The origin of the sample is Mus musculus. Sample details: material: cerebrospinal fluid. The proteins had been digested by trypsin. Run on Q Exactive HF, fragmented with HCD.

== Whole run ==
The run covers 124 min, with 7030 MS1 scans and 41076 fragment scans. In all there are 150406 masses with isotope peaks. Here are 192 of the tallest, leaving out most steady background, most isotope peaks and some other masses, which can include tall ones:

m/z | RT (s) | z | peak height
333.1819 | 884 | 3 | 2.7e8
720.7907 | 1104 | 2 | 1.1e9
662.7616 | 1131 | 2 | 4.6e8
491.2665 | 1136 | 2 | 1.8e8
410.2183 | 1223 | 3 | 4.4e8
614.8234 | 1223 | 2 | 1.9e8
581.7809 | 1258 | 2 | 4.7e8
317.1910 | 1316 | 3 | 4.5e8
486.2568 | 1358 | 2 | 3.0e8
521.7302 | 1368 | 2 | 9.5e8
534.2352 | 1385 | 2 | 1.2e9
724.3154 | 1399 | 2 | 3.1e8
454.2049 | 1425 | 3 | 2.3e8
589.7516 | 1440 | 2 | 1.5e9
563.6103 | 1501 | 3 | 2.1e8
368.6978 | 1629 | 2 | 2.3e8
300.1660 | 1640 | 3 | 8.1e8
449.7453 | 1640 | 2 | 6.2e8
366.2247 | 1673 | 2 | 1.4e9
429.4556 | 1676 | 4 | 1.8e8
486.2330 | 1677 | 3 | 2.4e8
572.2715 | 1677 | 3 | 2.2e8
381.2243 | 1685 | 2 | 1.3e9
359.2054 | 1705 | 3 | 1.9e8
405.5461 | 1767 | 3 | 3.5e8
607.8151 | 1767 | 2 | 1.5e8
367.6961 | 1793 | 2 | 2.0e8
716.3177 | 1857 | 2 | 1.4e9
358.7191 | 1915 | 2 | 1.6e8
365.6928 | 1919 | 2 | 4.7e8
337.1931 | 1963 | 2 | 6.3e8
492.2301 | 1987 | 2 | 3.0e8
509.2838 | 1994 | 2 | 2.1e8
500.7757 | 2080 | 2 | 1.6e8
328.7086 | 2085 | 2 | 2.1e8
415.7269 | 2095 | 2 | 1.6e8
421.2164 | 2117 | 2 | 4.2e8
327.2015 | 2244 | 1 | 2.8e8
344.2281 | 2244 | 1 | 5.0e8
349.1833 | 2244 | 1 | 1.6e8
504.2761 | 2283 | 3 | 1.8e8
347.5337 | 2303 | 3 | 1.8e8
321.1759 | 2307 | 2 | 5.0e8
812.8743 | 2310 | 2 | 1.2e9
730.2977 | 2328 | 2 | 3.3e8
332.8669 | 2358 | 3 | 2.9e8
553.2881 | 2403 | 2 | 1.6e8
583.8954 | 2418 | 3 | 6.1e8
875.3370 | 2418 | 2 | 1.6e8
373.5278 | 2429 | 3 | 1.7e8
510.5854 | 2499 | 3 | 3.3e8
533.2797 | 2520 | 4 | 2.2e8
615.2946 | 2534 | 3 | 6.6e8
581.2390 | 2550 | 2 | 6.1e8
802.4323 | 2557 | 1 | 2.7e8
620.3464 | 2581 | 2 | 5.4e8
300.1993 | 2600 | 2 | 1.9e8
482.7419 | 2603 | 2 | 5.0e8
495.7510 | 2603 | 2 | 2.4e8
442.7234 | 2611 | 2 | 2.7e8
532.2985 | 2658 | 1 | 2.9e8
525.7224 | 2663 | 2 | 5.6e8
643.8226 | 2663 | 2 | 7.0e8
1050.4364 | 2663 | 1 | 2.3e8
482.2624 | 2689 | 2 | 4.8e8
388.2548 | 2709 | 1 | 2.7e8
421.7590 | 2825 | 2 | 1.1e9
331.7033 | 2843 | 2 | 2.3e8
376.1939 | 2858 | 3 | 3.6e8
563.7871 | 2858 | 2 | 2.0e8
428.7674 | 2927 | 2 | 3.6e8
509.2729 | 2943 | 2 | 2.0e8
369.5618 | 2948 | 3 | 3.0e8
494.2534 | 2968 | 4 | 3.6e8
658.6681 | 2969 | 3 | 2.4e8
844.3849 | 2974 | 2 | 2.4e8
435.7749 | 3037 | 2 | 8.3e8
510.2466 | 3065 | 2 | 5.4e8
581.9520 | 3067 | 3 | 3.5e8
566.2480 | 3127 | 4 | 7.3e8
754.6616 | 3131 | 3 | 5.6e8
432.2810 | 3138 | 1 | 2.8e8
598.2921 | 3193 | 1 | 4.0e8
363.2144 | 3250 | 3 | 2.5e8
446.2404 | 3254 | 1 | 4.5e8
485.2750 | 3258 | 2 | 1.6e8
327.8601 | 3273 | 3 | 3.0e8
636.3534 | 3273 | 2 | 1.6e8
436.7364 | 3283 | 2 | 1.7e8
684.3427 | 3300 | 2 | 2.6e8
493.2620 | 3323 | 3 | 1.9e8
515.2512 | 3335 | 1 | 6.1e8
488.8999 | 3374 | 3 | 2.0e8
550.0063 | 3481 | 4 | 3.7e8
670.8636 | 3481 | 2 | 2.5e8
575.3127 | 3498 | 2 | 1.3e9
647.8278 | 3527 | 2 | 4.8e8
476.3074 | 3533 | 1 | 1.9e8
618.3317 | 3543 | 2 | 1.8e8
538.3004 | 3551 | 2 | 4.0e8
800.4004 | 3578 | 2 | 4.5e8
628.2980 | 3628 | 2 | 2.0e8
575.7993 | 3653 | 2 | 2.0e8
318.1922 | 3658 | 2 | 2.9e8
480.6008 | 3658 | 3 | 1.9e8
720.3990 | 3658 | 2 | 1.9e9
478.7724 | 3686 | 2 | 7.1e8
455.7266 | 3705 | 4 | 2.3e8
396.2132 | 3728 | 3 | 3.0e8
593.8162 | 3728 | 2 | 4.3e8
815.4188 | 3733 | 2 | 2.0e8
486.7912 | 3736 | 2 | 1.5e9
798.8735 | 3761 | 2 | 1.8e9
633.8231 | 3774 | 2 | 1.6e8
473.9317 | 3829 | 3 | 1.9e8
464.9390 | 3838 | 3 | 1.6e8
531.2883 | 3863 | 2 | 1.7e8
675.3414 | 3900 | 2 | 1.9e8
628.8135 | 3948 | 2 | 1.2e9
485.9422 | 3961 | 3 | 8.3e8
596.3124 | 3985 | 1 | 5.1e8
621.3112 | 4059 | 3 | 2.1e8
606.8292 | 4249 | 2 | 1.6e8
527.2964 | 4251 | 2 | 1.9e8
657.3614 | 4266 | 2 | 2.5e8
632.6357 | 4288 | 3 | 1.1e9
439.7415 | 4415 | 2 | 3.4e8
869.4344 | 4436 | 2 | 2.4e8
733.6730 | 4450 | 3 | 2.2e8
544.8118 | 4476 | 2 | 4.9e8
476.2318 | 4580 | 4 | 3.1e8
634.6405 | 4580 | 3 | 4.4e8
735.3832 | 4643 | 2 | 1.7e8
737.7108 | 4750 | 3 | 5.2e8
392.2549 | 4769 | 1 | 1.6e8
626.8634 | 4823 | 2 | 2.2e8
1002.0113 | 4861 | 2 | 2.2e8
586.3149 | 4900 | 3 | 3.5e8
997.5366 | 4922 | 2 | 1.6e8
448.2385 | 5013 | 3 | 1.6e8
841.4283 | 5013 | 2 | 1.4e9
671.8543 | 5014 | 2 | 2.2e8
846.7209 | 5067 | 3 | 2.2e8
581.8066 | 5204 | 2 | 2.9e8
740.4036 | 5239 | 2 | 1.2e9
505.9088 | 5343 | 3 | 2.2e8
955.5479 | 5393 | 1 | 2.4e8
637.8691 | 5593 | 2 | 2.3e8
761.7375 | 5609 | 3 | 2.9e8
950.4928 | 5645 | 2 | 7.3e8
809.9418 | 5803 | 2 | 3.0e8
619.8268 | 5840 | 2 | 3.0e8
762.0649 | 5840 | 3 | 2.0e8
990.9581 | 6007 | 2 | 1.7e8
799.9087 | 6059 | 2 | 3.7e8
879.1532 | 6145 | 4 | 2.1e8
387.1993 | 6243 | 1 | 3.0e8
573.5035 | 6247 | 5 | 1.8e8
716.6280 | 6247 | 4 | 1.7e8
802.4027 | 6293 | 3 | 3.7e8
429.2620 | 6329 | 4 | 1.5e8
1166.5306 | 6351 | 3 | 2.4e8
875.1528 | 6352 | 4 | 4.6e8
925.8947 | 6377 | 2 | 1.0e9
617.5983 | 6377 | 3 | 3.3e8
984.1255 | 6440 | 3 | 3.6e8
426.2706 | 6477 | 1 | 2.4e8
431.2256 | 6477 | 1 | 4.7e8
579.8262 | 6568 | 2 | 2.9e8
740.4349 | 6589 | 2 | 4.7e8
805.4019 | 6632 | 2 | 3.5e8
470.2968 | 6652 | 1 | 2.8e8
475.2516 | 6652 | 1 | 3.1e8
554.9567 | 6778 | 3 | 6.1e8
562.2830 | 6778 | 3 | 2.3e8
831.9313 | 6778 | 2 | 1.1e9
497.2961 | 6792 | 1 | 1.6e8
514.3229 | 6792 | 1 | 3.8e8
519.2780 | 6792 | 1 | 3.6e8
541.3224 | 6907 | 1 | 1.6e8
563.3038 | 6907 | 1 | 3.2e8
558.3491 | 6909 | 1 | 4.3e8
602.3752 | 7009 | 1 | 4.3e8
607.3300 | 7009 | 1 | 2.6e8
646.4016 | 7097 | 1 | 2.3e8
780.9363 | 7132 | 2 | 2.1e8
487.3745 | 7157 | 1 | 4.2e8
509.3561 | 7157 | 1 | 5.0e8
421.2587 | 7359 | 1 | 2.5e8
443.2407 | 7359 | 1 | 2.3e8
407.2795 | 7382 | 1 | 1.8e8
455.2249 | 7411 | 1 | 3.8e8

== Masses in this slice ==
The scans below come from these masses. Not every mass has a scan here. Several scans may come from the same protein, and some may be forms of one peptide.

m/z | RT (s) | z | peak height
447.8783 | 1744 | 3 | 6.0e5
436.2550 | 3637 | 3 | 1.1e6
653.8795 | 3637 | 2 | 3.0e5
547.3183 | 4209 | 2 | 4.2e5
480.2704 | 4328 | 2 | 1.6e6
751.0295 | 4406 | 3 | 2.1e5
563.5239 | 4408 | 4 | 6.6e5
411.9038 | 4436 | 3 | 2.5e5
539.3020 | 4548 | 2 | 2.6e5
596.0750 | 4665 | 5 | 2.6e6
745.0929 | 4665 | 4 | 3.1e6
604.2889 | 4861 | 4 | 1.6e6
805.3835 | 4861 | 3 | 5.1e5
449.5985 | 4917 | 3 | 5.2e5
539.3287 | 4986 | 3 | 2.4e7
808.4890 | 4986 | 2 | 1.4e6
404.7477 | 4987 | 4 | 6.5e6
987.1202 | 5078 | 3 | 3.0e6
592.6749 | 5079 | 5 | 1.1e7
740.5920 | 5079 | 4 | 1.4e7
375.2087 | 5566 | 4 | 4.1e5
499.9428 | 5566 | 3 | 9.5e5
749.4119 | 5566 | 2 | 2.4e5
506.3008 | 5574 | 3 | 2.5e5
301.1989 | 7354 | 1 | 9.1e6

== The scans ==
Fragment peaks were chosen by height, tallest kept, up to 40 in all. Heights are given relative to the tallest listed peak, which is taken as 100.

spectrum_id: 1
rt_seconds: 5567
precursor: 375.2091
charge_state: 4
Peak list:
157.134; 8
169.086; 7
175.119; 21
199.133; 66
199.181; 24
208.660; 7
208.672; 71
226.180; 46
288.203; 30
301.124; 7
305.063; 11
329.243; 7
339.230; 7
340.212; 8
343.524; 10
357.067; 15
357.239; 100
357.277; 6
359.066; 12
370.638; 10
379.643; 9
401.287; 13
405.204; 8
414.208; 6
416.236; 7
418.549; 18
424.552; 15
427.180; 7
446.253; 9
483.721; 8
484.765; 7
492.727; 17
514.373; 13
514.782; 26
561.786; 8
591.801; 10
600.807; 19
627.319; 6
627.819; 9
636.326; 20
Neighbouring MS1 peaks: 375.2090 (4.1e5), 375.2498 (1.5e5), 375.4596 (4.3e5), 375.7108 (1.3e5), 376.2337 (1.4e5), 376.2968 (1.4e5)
Sequence: LLAGDHPIELLLR with a calcium ion in place of two protons (+37.947 Da); the site is not settled (90%)
Protein: SPARC-like protein 1 (Sparcl1, P70663)
Peaks accounted for: 175.119: y1+, 199.181: a2+, 288.203: y2+, 343.524: y8+++, 401.287: y3+, 424.552: y11+++, 446.253: y7++, 483.721: b9-H2O++, 492.727: b9++, 514.373: y4+, 514.782: y8++, 591.801: y10-H2O++, 600.807: y10++, 627.319: y11-H2O++, 627.819: y11-H2O++ isotope, 636.326: y11++

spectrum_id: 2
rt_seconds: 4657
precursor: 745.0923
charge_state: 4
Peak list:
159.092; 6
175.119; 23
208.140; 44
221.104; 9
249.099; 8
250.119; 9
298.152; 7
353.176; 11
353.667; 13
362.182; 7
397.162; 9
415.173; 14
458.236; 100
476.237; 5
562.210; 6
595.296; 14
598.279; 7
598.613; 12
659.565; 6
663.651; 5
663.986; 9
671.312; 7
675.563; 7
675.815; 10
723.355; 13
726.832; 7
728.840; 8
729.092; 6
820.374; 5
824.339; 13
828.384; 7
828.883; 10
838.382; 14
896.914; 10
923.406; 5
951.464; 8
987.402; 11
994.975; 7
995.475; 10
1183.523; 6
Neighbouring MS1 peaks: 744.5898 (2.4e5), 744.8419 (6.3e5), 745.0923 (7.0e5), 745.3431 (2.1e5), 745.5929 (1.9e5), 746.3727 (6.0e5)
Sequence: NYHM(ox)YVYPVHWQFNELDQHPADR picked at isotope +2 (99%)
Protein: SPARC-like protein 1 (Sparcl1, P70663)
Peaks accounted for: 159.092: immonium W, 175.119: y1+, 250.119: a2+, 298.152: y5++, 353.176: y6-H2O++, 353.667: y6-NH3++, 362.182: y6++, 397.162: b3-H2O+, 415.173: b3+, 458.236: y4+, 476.237: y8++, 562.210: b4+, 595.296: y5+, 598.279: y14+++, 598.613: y14+++ isotope, 663.651: y16+++, 663.986: y16+++ isotope, 671.312: y11++, 723.355: y6+, 726.832: y12-NH3++, 820.374: y7-H2O+, 824.339: b6+, 828.384: y13++, 828.883: y13++ isotope, 838.382: y7+, 896.914: y14++, 923.406: b7-CH4SO+, 951.464: y8+, 987.402: b7+, 994.975: y16++, 995.475: y16++ isotope, 1183.523: b9+

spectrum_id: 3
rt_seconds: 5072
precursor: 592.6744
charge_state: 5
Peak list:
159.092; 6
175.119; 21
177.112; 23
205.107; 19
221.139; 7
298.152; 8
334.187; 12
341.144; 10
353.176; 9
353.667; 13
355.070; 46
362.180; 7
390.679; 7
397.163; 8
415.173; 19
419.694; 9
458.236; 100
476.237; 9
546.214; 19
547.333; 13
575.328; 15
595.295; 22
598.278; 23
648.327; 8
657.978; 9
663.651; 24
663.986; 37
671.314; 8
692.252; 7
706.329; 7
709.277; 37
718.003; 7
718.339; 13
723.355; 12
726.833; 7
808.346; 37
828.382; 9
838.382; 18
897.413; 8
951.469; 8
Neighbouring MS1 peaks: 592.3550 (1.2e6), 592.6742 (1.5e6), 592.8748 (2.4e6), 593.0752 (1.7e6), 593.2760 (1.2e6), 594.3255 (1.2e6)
Sequence: NYHMYVYPVHWQFNELDQHPADR (99%)
Protein: SPARC-like protein 1 (Sparcl1, P70663)
Peaks accounted for: 159.092: immonium W, 175.119: y1+, 298.152: y5++, 334.187: internal-PVH, 353.176: y6-H2O++, 353.667: y6-NH3++, 362.180: y6++, 397.163: b3-H2O+, 415.173: b3+, 419.694: y7++, 458.236: y4+, 476.237: y8++, 546.214: b4+, 595.295: y5+, 598.278: y14+++, 648.327: internal-PVHWQ, 663.651: y16+++, 663.986: y16+++ isotope, 671.314: y11++, 692.252: b5-NH3+, 706.329: y6-NH3+, 709.277: b5+, 718.003: y17+++, 718.339: y17+++ isotope, 723.355: y6+, 726.833: y12-NH3++, 808.346: b6+, 828.382: y13++, 838.382: y7+, 951.469: y8+

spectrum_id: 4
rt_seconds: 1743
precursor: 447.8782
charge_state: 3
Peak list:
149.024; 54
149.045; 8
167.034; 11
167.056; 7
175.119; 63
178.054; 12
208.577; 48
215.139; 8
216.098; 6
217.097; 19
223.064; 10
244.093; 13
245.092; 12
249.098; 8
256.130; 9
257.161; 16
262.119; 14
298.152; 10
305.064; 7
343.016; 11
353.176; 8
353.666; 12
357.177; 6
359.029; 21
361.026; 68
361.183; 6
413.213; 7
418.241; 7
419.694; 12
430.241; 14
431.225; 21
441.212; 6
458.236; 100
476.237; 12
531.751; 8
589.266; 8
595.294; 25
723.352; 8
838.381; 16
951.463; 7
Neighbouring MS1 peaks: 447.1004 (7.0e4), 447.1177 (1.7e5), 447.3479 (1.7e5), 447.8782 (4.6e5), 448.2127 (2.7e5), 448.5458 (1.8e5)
Against scan 3, this peptide measures about 1617.72 Da lighter. Recurring here: scan 3's y4+, y5+, y5++, y6+, y7+, y7++, y8+ and y8++.
Sequence: FNELDQHPADR (99%)
Protein: SPARC-like protein 1 (Sparcl1, P70663)
Peaks accounted for: 175.119: y1+, 216.098: internal-NE-CO, 244.093: internal-NE, 245.092: b2-NH3+, 262.119: b2+, 298.152: y5++, 353.176: y6-H2O++, 353.666: y6-NH3++, 357.177: internal-NEL, 361.183: y3+, 419.694: y7++, 441.212: y4-NH3+, 458.236: y4+, 476.237: y8++, 531.751: y9-H2O++, 589.266: y10-NH3++, 595.294: y5+, 723.352: y6+, 838.381: y7+, 951.463: y8+

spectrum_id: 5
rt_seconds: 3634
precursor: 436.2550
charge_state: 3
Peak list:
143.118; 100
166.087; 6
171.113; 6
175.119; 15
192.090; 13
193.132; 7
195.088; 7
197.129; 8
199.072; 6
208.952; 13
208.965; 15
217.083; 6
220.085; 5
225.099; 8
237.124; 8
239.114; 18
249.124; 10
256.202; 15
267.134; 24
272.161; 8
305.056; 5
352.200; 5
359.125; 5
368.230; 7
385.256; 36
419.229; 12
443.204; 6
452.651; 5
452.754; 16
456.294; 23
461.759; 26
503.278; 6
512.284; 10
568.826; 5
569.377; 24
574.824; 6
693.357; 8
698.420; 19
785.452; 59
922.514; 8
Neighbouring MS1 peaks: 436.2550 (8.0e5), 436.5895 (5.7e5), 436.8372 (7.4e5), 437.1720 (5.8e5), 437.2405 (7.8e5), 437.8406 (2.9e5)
Sequence: (cam)-ILTHSELAPLR (85%)
Protein: SPARC-like protein 1 (Sparcl1, P70663)
Peaks accounted for: 143.118: a1+, 171.113: b1+, 175.119: y1+, 193.132: y3++, 199.072: internal-SE-H2O, 217.083: internal-SE, 225.099: internal-HS, 239.114: internal-TH, 256.202: a2+, 352.200: internal-LTH, 368.230: y3-NH3+, 385.256: y3+, 456.294: y4+, 503.278: y9-H2O++, 512.284: y9++, 568.826: y10++, 569.377: y5+, 698.420: y6+, 785.452: y7+

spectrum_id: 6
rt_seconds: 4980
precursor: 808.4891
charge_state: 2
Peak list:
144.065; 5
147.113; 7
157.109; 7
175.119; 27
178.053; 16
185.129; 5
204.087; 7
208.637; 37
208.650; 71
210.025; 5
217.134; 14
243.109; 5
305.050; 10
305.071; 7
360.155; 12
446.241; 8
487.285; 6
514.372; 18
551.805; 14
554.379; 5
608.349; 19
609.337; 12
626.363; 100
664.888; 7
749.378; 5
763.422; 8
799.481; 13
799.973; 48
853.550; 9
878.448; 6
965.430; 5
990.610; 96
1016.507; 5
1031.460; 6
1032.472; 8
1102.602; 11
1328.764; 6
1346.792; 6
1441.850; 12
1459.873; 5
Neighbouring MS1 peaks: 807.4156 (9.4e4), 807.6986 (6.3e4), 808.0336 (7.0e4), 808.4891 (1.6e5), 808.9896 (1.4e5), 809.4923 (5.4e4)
Relative to scan 1, the neutral mass is about 118.16 Da heavier. Shared peaks include scan 1's y1+ and y4+. Shifted by that mass, divided by the ion's charge: that scan's b9++ to 551.805 (b10++ here).
Sequence: RLLAGDHPIELLLR (99%)
Protein: SPARC-like protein 1 (Sparcl1, P70663)
Peaks accounted for: 157.109: y1-H2O+, 175.119: y1+, 185.129: internal-LA, 487.285: b9++, 514.372: y4+, 551.805: b10++, 608.349: b11++, 609.337: b6-NH3+, 626.363: b6+, 664.888: b12++, 763.422: b7+, 799.481: p-H2O++, 799.973: p-NH3++, 853.550: y7+, 990.610: y8+, 1102.602: b10+, 1328.764: b12+, 1346.792: y12+, 1441.850: b13+, 1459.873: y13+

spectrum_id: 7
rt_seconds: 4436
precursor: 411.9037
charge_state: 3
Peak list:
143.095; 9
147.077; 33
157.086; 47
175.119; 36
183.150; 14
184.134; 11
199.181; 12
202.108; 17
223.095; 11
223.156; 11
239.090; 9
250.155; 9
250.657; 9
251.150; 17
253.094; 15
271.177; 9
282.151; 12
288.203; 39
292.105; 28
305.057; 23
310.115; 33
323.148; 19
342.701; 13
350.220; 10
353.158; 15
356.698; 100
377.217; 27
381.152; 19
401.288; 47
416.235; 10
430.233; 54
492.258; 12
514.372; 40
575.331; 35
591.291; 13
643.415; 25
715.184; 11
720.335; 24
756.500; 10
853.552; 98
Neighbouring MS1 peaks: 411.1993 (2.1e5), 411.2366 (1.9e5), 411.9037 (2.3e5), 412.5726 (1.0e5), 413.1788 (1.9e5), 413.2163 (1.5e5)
Against scan 6, the neutral mass is about 382.27 Da lighter. The peaks in common include that scan's y1+, y4+ and y7+. Moved by the same mass: that scan's b7+ to 381.152 (b4+ here), b10+ to 720.335 (b7+ here).
Sequence: AGDHPIELLLR (99%)
Protein: SPARC-like protein 1 (Sparcl1, P70663)
Peaks accounted for: 175.119: y1+, 271.177: y2-NH3+, 288.203: y2+, 310.115: internal-GDH, 353.158: a4+, 381.152: b4+, 401.288: y3+, 514.372: y4+, 591.291: b6+, 643.415: y5+, 720.335: b7+, 756.500: y6+, 853.552: y7+

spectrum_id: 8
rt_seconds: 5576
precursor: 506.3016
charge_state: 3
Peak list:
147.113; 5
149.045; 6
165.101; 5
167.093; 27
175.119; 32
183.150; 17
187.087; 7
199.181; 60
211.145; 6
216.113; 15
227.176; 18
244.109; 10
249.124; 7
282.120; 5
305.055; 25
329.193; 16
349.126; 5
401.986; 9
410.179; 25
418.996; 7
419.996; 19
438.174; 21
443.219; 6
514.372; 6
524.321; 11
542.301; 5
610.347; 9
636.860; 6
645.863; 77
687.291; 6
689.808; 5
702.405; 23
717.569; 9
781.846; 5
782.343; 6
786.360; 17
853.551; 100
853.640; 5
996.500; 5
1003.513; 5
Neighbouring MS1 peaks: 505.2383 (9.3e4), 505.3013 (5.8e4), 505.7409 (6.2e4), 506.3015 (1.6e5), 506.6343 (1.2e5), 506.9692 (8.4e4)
Relative to scan 1, this peptide measures about 19.08 Da heavier. Recurring here: scan 1's y1+ and y4+. Shifted by that mass, divided by the ion's charge: scan 1's y8++ to 524.321, y10++ to 610.347, y11++ to 645.863.
Sequence: LLAGDH(cam)PIELLLR (75%)
Protein: SPARC-like protein 1 (Sparcl1, P70663), if the peptide is right
Peaks accounted for: 175.119: y1+, 183.150: internal-PI-CO, 199.181: a2+, 211.145: internal-PI, 227.176: b2+, 438.174: internal-AGDH(cam), 514.372: y4+, 524.321: y8++, 610.347: y10++, 636.860: y11-H2O++, 645.863: y11++, 702.405: y12++, 853.551: y7+, 1003.513: b9+

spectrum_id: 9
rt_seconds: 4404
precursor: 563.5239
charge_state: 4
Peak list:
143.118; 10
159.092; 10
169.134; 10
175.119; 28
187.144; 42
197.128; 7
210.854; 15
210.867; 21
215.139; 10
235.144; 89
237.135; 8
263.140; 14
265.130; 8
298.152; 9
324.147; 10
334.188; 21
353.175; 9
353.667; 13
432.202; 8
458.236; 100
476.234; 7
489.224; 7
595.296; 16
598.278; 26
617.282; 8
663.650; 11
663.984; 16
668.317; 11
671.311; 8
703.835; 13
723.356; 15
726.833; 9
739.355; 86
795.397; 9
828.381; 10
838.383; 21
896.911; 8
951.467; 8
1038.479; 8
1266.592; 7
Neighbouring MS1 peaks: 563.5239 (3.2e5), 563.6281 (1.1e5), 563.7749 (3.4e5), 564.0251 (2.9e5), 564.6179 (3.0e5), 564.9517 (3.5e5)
Compared with scan 3, the neutral mass is about 708.27 Da lighter. Shared peaks include scan 3's y6+, y7+, y8+, y8++, y11++, y13++, y14+++ and y16+++.
Sequence: VYPVHWQFNELDQHPADR (99%)
Protein: SPARC-like protein 1 (Sparcl1, P70663)
Peaks accounted for: 159.092: immonium W, 169.134: internal-PV-CO, 175.119: y1+, 197.128: internal-PV, 235.144: a2+, 237.135: internal-VH, 263.140: b2+, 298.152: y5++, 324.147: internal-HW, 334.188: internal-PVH, 353.175: y6-H2O++, 353.667: y6-NH3++, 458.236: y4+, 476.234: y8++, 595.296: y5+, 598.278: y14+++, 663.650: y16+++, 663.984: y16+++ isotope, 671.311: y11++, 723.356: y6+, 726.833: y12-NH3++, 795.397: internal-PVHWQF, 828.381: y13++, 838.383: y7+, 896.911: y14++, 951.467: y8+

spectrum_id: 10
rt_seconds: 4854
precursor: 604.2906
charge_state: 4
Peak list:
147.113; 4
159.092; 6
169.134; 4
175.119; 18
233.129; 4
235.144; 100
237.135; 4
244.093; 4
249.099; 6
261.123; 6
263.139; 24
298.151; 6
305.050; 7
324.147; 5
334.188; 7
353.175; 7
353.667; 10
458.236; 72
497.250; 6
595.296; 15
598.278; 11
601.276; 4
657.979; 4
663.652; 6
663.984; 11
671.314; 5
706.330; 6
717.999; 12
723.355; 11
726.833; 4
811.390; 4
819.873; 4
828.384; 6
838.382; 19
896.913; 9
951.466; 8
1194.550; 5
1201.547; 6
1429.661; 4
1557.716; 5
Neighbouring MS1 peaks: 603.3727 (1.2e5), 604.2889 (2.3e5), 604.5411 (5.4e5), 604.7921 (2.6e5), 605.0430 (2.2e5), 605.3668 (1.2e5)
Relative to scan 9, this peptide measures about 163.07 Da heavier. The peaks in common include that scan's y6+, y7+, y8+, y11++, y13++, y14++, y14+++ and y16+++.
Sequence: YVYPVHWQFNELDQHPADR (99%)
Protein: SPARC-like protein 1 (Sparcl1, P70663)
Peaks accounted for: 159.092: immonium W, 175.119: y1+, 233.129: internal-YP-CO, 235.144: a2+, 237.135: internal-VH, 244.093: internal-NE, 261.123: internal-YP, 263.139: b2+, 298.151: y5++, 324.147: internal-HW, 334.188: internal-PVH, 353.175: y6-H2O++, 353.667: y6-NH3++, 458.236: y4+, 497.250: internal-YPVH, 595.296: y5+, 598.278: y14+++, 663.652: y16+++, 663.984: y16+++ isotope, 671.314: y11++, 706.330: y6-NH3+, 717.999: y17+++, 723.355: y6+, 726.833: y12-NH3++, 819.873: y13-NH3++, 828.384: y13++, 838.382: y7+, 896.913: y14++, 951.466: y8+, 1194.550: y10+

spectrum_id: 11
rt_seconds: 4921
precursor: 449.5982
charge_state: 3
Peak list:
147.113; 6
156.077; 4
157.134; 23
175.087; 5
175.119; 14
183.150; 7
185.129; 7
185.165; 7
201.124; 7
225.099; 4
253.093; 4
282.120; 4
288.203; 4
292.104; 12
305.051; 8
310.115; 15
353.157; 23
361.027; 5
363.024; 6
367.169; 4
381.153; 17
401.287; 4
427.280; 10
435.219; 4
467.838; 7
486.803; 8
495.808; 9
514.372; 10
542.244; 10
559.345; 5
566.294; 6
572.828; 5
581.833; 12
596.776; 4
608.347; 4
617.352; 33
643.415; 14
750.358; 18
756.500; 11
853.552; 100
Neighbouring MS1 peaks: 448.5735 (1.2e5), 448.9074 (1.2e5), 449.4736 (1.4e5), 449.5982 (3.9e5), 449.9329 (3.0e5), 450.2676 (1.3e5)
Relative to scan 7, this peptide measures about 113.08 Da heavier. Shared peaks include scan 7's y1+, y2+, y3+, y4+, y5+, y6+ and y7+.
Sequence: LAGDHPIELLLR (99%)
Protein: SPARC-like protein 1 (Sparcl1, P70663)
Peaks accounted for: 157.134: a2+, 175.119: y1+, 185.129: b2+, 225.099: internal-DH-CO, 253.093: internal-DH, 288.203: y2+, 310.115: internal-GDH, 381.153: internal-AGDH, 401.287: y3+, 427.280: y7++, 486.803: y8-H2O++, 495.808: y8++, 514.372: y4+, 572.828: y10-H2O++, 581.833: y10++, 608.347: y11-H2O++, 617.352: y11++, 643.415: y5+, 756.500: y6+, 853.552: y7+

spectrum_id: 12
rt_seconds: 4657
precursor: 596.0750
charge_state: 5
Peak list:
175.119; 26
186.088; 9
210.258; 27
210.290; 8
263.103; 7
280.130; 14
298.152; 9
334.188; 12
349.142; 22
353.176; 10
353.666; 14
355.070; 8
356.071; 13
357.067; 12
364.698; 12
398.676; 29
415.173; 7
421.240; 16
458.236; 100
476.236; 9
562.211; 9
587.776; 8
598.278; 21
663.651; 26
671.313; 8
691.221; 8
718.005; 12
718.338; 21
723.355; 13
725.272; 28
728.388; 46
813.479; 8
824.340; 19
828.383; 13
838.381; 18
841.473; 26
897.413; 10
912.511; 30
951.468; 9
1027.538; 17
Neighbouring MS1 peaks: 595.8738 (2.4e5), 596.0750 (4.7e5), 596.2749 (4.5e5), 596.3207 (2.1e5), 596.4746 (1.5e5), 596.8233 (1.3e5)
Sequence: NYHM(ox)YVYPVHWQFNELDQHPADR picked at isotope +1 (99%)
Protein: SPARC-like protein 1 (Sparcl1, P70663)
Peaks accounted for: 175.119: y1+, 280.130: y7+++, 298.152: y5++, 334.188: internal-PVH, 353.176: y6-H2O++, 353.666: y6-NH3++, 415.173: b3+, 458.236: y4+, 476.236: y8++, 562.211: b4+, 598.278: y14+++, 663.651: y16+++, 671.313: y11++, 718.005: y17+++, 718.338: y17+++ isotope, 723.355: y6+, 725.272: b5+, 824.340: b6+, 828.383: y13++, 838.381: y7+, 951.468: y8+

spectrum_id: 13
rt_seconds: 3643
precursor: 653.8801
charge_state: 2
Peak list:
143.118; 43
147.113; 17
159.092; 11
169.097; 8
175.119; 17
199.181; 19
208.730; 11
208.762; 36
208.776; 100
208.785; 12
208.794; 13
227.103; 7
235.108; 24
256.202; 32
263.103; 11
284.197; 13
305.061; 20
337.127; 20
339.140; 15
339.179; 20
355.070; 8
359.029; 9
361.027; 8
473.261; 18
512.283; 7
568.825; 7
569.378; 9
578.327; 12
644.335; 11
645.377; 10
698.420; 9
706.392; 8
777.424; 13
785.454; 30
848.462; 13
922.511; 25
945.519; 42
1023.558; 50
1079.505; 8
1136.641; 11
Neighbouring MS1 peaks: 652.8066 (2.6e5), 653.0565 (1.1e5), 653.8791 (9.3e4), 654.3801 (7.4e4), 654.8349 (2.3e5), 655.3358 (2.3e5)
Same neutral mass as scan 5, in a different charge state and at about the same time. Shared peaks include that scan's y1+, y5+, y6+, y7+, y9++ and y10++.
Sequence: (cam)-ILTHSELAPLR (80%)
Protein: SPARC-like protein 1 (Sparcl1, P70663), if the peptide is right
Peaks accounted for: 143.118: a1+, 175.119: y1+, 256.202: a2+, 284.197: b2+, 512.283: y9++, 568.825: y10++, 569.378: y5+, 698.420: y6+, 785.454: y7+, 1023.558: y9+, 1136.641: y10+

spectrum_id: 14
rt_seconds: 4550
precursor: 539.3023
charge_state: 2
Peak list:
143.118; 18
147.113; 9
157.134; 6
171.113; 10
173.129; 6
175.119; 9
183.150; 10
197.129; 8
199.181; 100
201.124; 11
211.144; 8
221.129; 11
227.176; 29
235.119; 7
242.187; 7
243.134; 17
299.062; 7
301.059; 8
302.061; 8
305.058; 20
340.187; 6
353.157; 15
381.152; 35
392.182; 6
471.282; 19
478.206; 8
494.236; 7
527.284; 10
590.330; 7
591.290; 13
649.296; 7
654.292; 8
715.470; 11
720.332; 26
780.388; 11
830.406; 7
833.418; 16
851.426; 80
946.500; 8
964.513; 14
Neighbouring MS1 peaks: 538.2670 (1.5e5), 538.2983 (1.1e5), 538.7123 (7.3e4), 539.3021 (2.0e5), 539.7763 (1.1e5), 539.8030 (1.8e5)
Sequence: LLAGDHPIEL (99%)
Protein: SPARC-like protein 1 (Sparcl1, P70663)
Peaks accounted for: 183.150: internal-PI-CO, 199.181: a2+, 211.144: internal-PI, 227.176: b2+, 235.119: internal-HP, 243.134: y2-H2O+, 340.187: internal-PIE, 381.152: internal-AGDH, 471.282: y4+, 590.330: y5-H2O+, 780.388: y7+, 833.418: y8-H2O+, 851.426: y8+, 946.500: b9+, 964.513: y9+

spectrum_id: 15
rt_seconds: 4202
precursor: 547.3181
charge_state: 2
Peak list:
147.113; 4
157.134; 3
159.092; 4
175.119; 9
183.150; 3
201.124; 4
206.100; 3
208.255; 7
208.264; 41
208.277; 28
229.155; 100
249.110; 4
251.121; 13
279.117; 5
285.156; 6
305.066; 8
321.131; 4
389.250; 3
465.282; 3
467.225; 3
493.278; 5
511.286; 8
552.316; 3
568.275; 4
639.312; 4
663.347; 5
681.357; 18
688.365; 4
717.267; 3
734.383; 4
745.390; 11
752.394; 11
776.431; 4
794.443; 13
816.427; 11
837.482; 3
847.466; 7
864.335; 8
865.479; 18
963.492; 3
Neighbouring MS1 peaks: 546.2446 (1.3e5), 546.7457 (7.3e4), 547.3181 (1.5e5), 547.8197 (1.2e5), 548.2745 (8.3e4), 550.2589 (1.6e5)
Sequence: ILTHSELAPL (99%)
Protein: SPARC-like protein 1 (Sparcl1, P70663)
Peaks accounted for: 229.155: y2+, 465.282: b4+, 467.225: internal-HSEL, 552.316: b5+, 663.347: b6-H2O+, 681.357: b6+, 776.431: b7-H2O+, 794.443: b7+, 837.482: a8+, 847.466: b8-H2O+, 865.479: b8+

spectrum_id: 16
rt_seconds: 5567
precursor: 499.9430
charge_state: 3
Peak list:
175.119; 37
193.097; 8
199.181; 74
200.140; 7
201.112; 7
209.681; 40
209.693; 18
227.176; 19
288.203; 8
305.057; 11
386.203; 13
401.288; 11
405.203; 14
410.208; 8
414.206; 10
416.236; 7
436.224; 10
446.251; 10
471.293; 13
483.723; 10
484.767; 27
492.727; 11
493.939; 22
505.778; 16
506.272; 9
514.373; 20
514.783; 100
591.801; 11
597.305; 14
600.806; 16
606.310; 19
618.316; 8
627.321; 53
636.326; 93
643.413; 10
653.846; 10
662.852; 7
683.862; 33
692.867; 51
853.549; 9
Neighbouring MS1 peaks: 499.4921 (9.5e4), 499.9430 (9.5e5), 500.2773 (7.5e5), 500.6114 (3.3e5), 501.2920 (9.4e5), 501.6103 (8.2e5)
Same neutral mass as scan 1, at another charge and at about the same time. A modification may sit on another residue here, which would move the fragments between the two sites. Recurring here: scan 1's b9++, y1+, y2+, y3+, y4+, y10++ and y11++.
Sequence: LLAGDHPIELLLR plus a calcium ion in place of two protons (+37.947 Da), site not determined (90%)
Protein: SPARC-like protein 1 (Sparcl1, P70663)
Peaks accounted for: 175.119: y1+, 199.181: a2+, 227.176: b2+, 288.203: y2+, 401.288: y3+, 483.723: b9-H2O++, 492.727: b9++, 493.939: p-H2O+++, 514.373: y4+, 591.801: y10-H2O++, 600.806: y10++, 627.321: y11-H2O++, 636.326: y11++, 643.413: y5+, 683.862: y12-H2O++, 692.867: y12++, 853.549: y7+

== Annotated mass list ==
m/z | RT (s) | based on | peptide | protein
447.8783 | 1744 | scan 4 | FNELDQHPADR | Sparcl1
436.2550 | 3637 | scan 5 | (cam)-ILTHSELAPLR | Sparcl1
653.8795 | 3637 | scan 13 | (cam)-ILTHSELAPLR (uncertain) | Sparcl1, if the peptide is right
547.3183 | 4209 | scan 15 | ILTHSELAPL | Sparcl1
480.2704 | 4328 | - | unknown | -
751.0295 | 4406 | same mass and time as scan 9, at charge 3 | VYPVHWQFNELDQHPADR | Sparcl1
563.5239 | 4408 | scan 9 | VYPVHWQFNELDQHPADR | Sparcl1
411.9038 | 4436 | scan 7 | AGDHPIELLLR | Sparcl1
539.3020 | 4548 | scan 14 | LLAGDHPIEL | Sparcl1
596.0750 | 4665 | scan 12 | NYHM(ox)YVYPVHWQFNELDQHPADR picked at isotope +1 | Sparcl1
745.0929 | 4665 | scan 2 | NYHM(ox)YVYPVHWQFNELDQHPADR picked at isotope +2 | Sparcl1
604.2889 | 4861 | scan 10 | YVYPVHWQFNELDQHPADR | Sparcl1
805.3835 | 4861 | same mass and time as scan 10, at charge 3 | YVYPVHWQFNELDQHPADR | Sparcl1
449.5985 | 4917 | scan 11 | LAGDHPIELLLR | Sparcl1
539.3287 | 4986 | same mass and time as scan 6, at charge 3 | RLLAGDHPIELLLR | Sparcl1
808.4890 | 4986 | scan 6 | RLLAGDHPIELLLR | Sparcl1
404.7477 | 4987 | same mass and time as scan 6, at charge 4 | RLLAGDHPIELLLR | Sparcl1
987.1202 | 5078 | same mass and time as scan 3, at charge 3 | NYHMYVYPVHWQFNELDQHPADR | Sparcl1
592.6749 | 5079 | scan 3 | NYHMYVYPVHWQFNELDQHPADR | Sparcl1
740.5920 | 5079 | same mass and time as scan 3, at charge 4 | NYHMYVYPVHWQFNELDQHPADR | Sparcl1
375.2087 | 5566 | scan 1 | LLAGDHPIELLLR with a calcium ion in place of two protons (+37.947 Da) (unlocalised) | Sparcl1
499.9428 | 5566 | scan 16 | LLAGDHPIELLLR + a calcium ion in place of two protons (+37.947 Da) (site open) | Sparcl1
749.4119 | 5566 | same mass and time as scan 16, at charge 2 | LLAGDHPIELLLR with a calcium ion in place of two protons (+37.947 Da); the site is not settled | Sparcl1
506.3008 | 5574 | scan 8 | LLAGDH(cam)PIELLLR (uncertain) | Sparcl1, if the peptide is right
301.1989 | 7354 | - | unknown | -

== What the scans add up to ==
- Scans 1, 2, 3, 4, 5, 6, 7, 9, 10, 11, 12, 14, 15 and 16: 11 peptides of SPARC-like protein 1 (Sparcl1, P70663). These scans cover residues 552-565 and 570-603 of its 650 residues. Scans 8 and 13 may belong here too.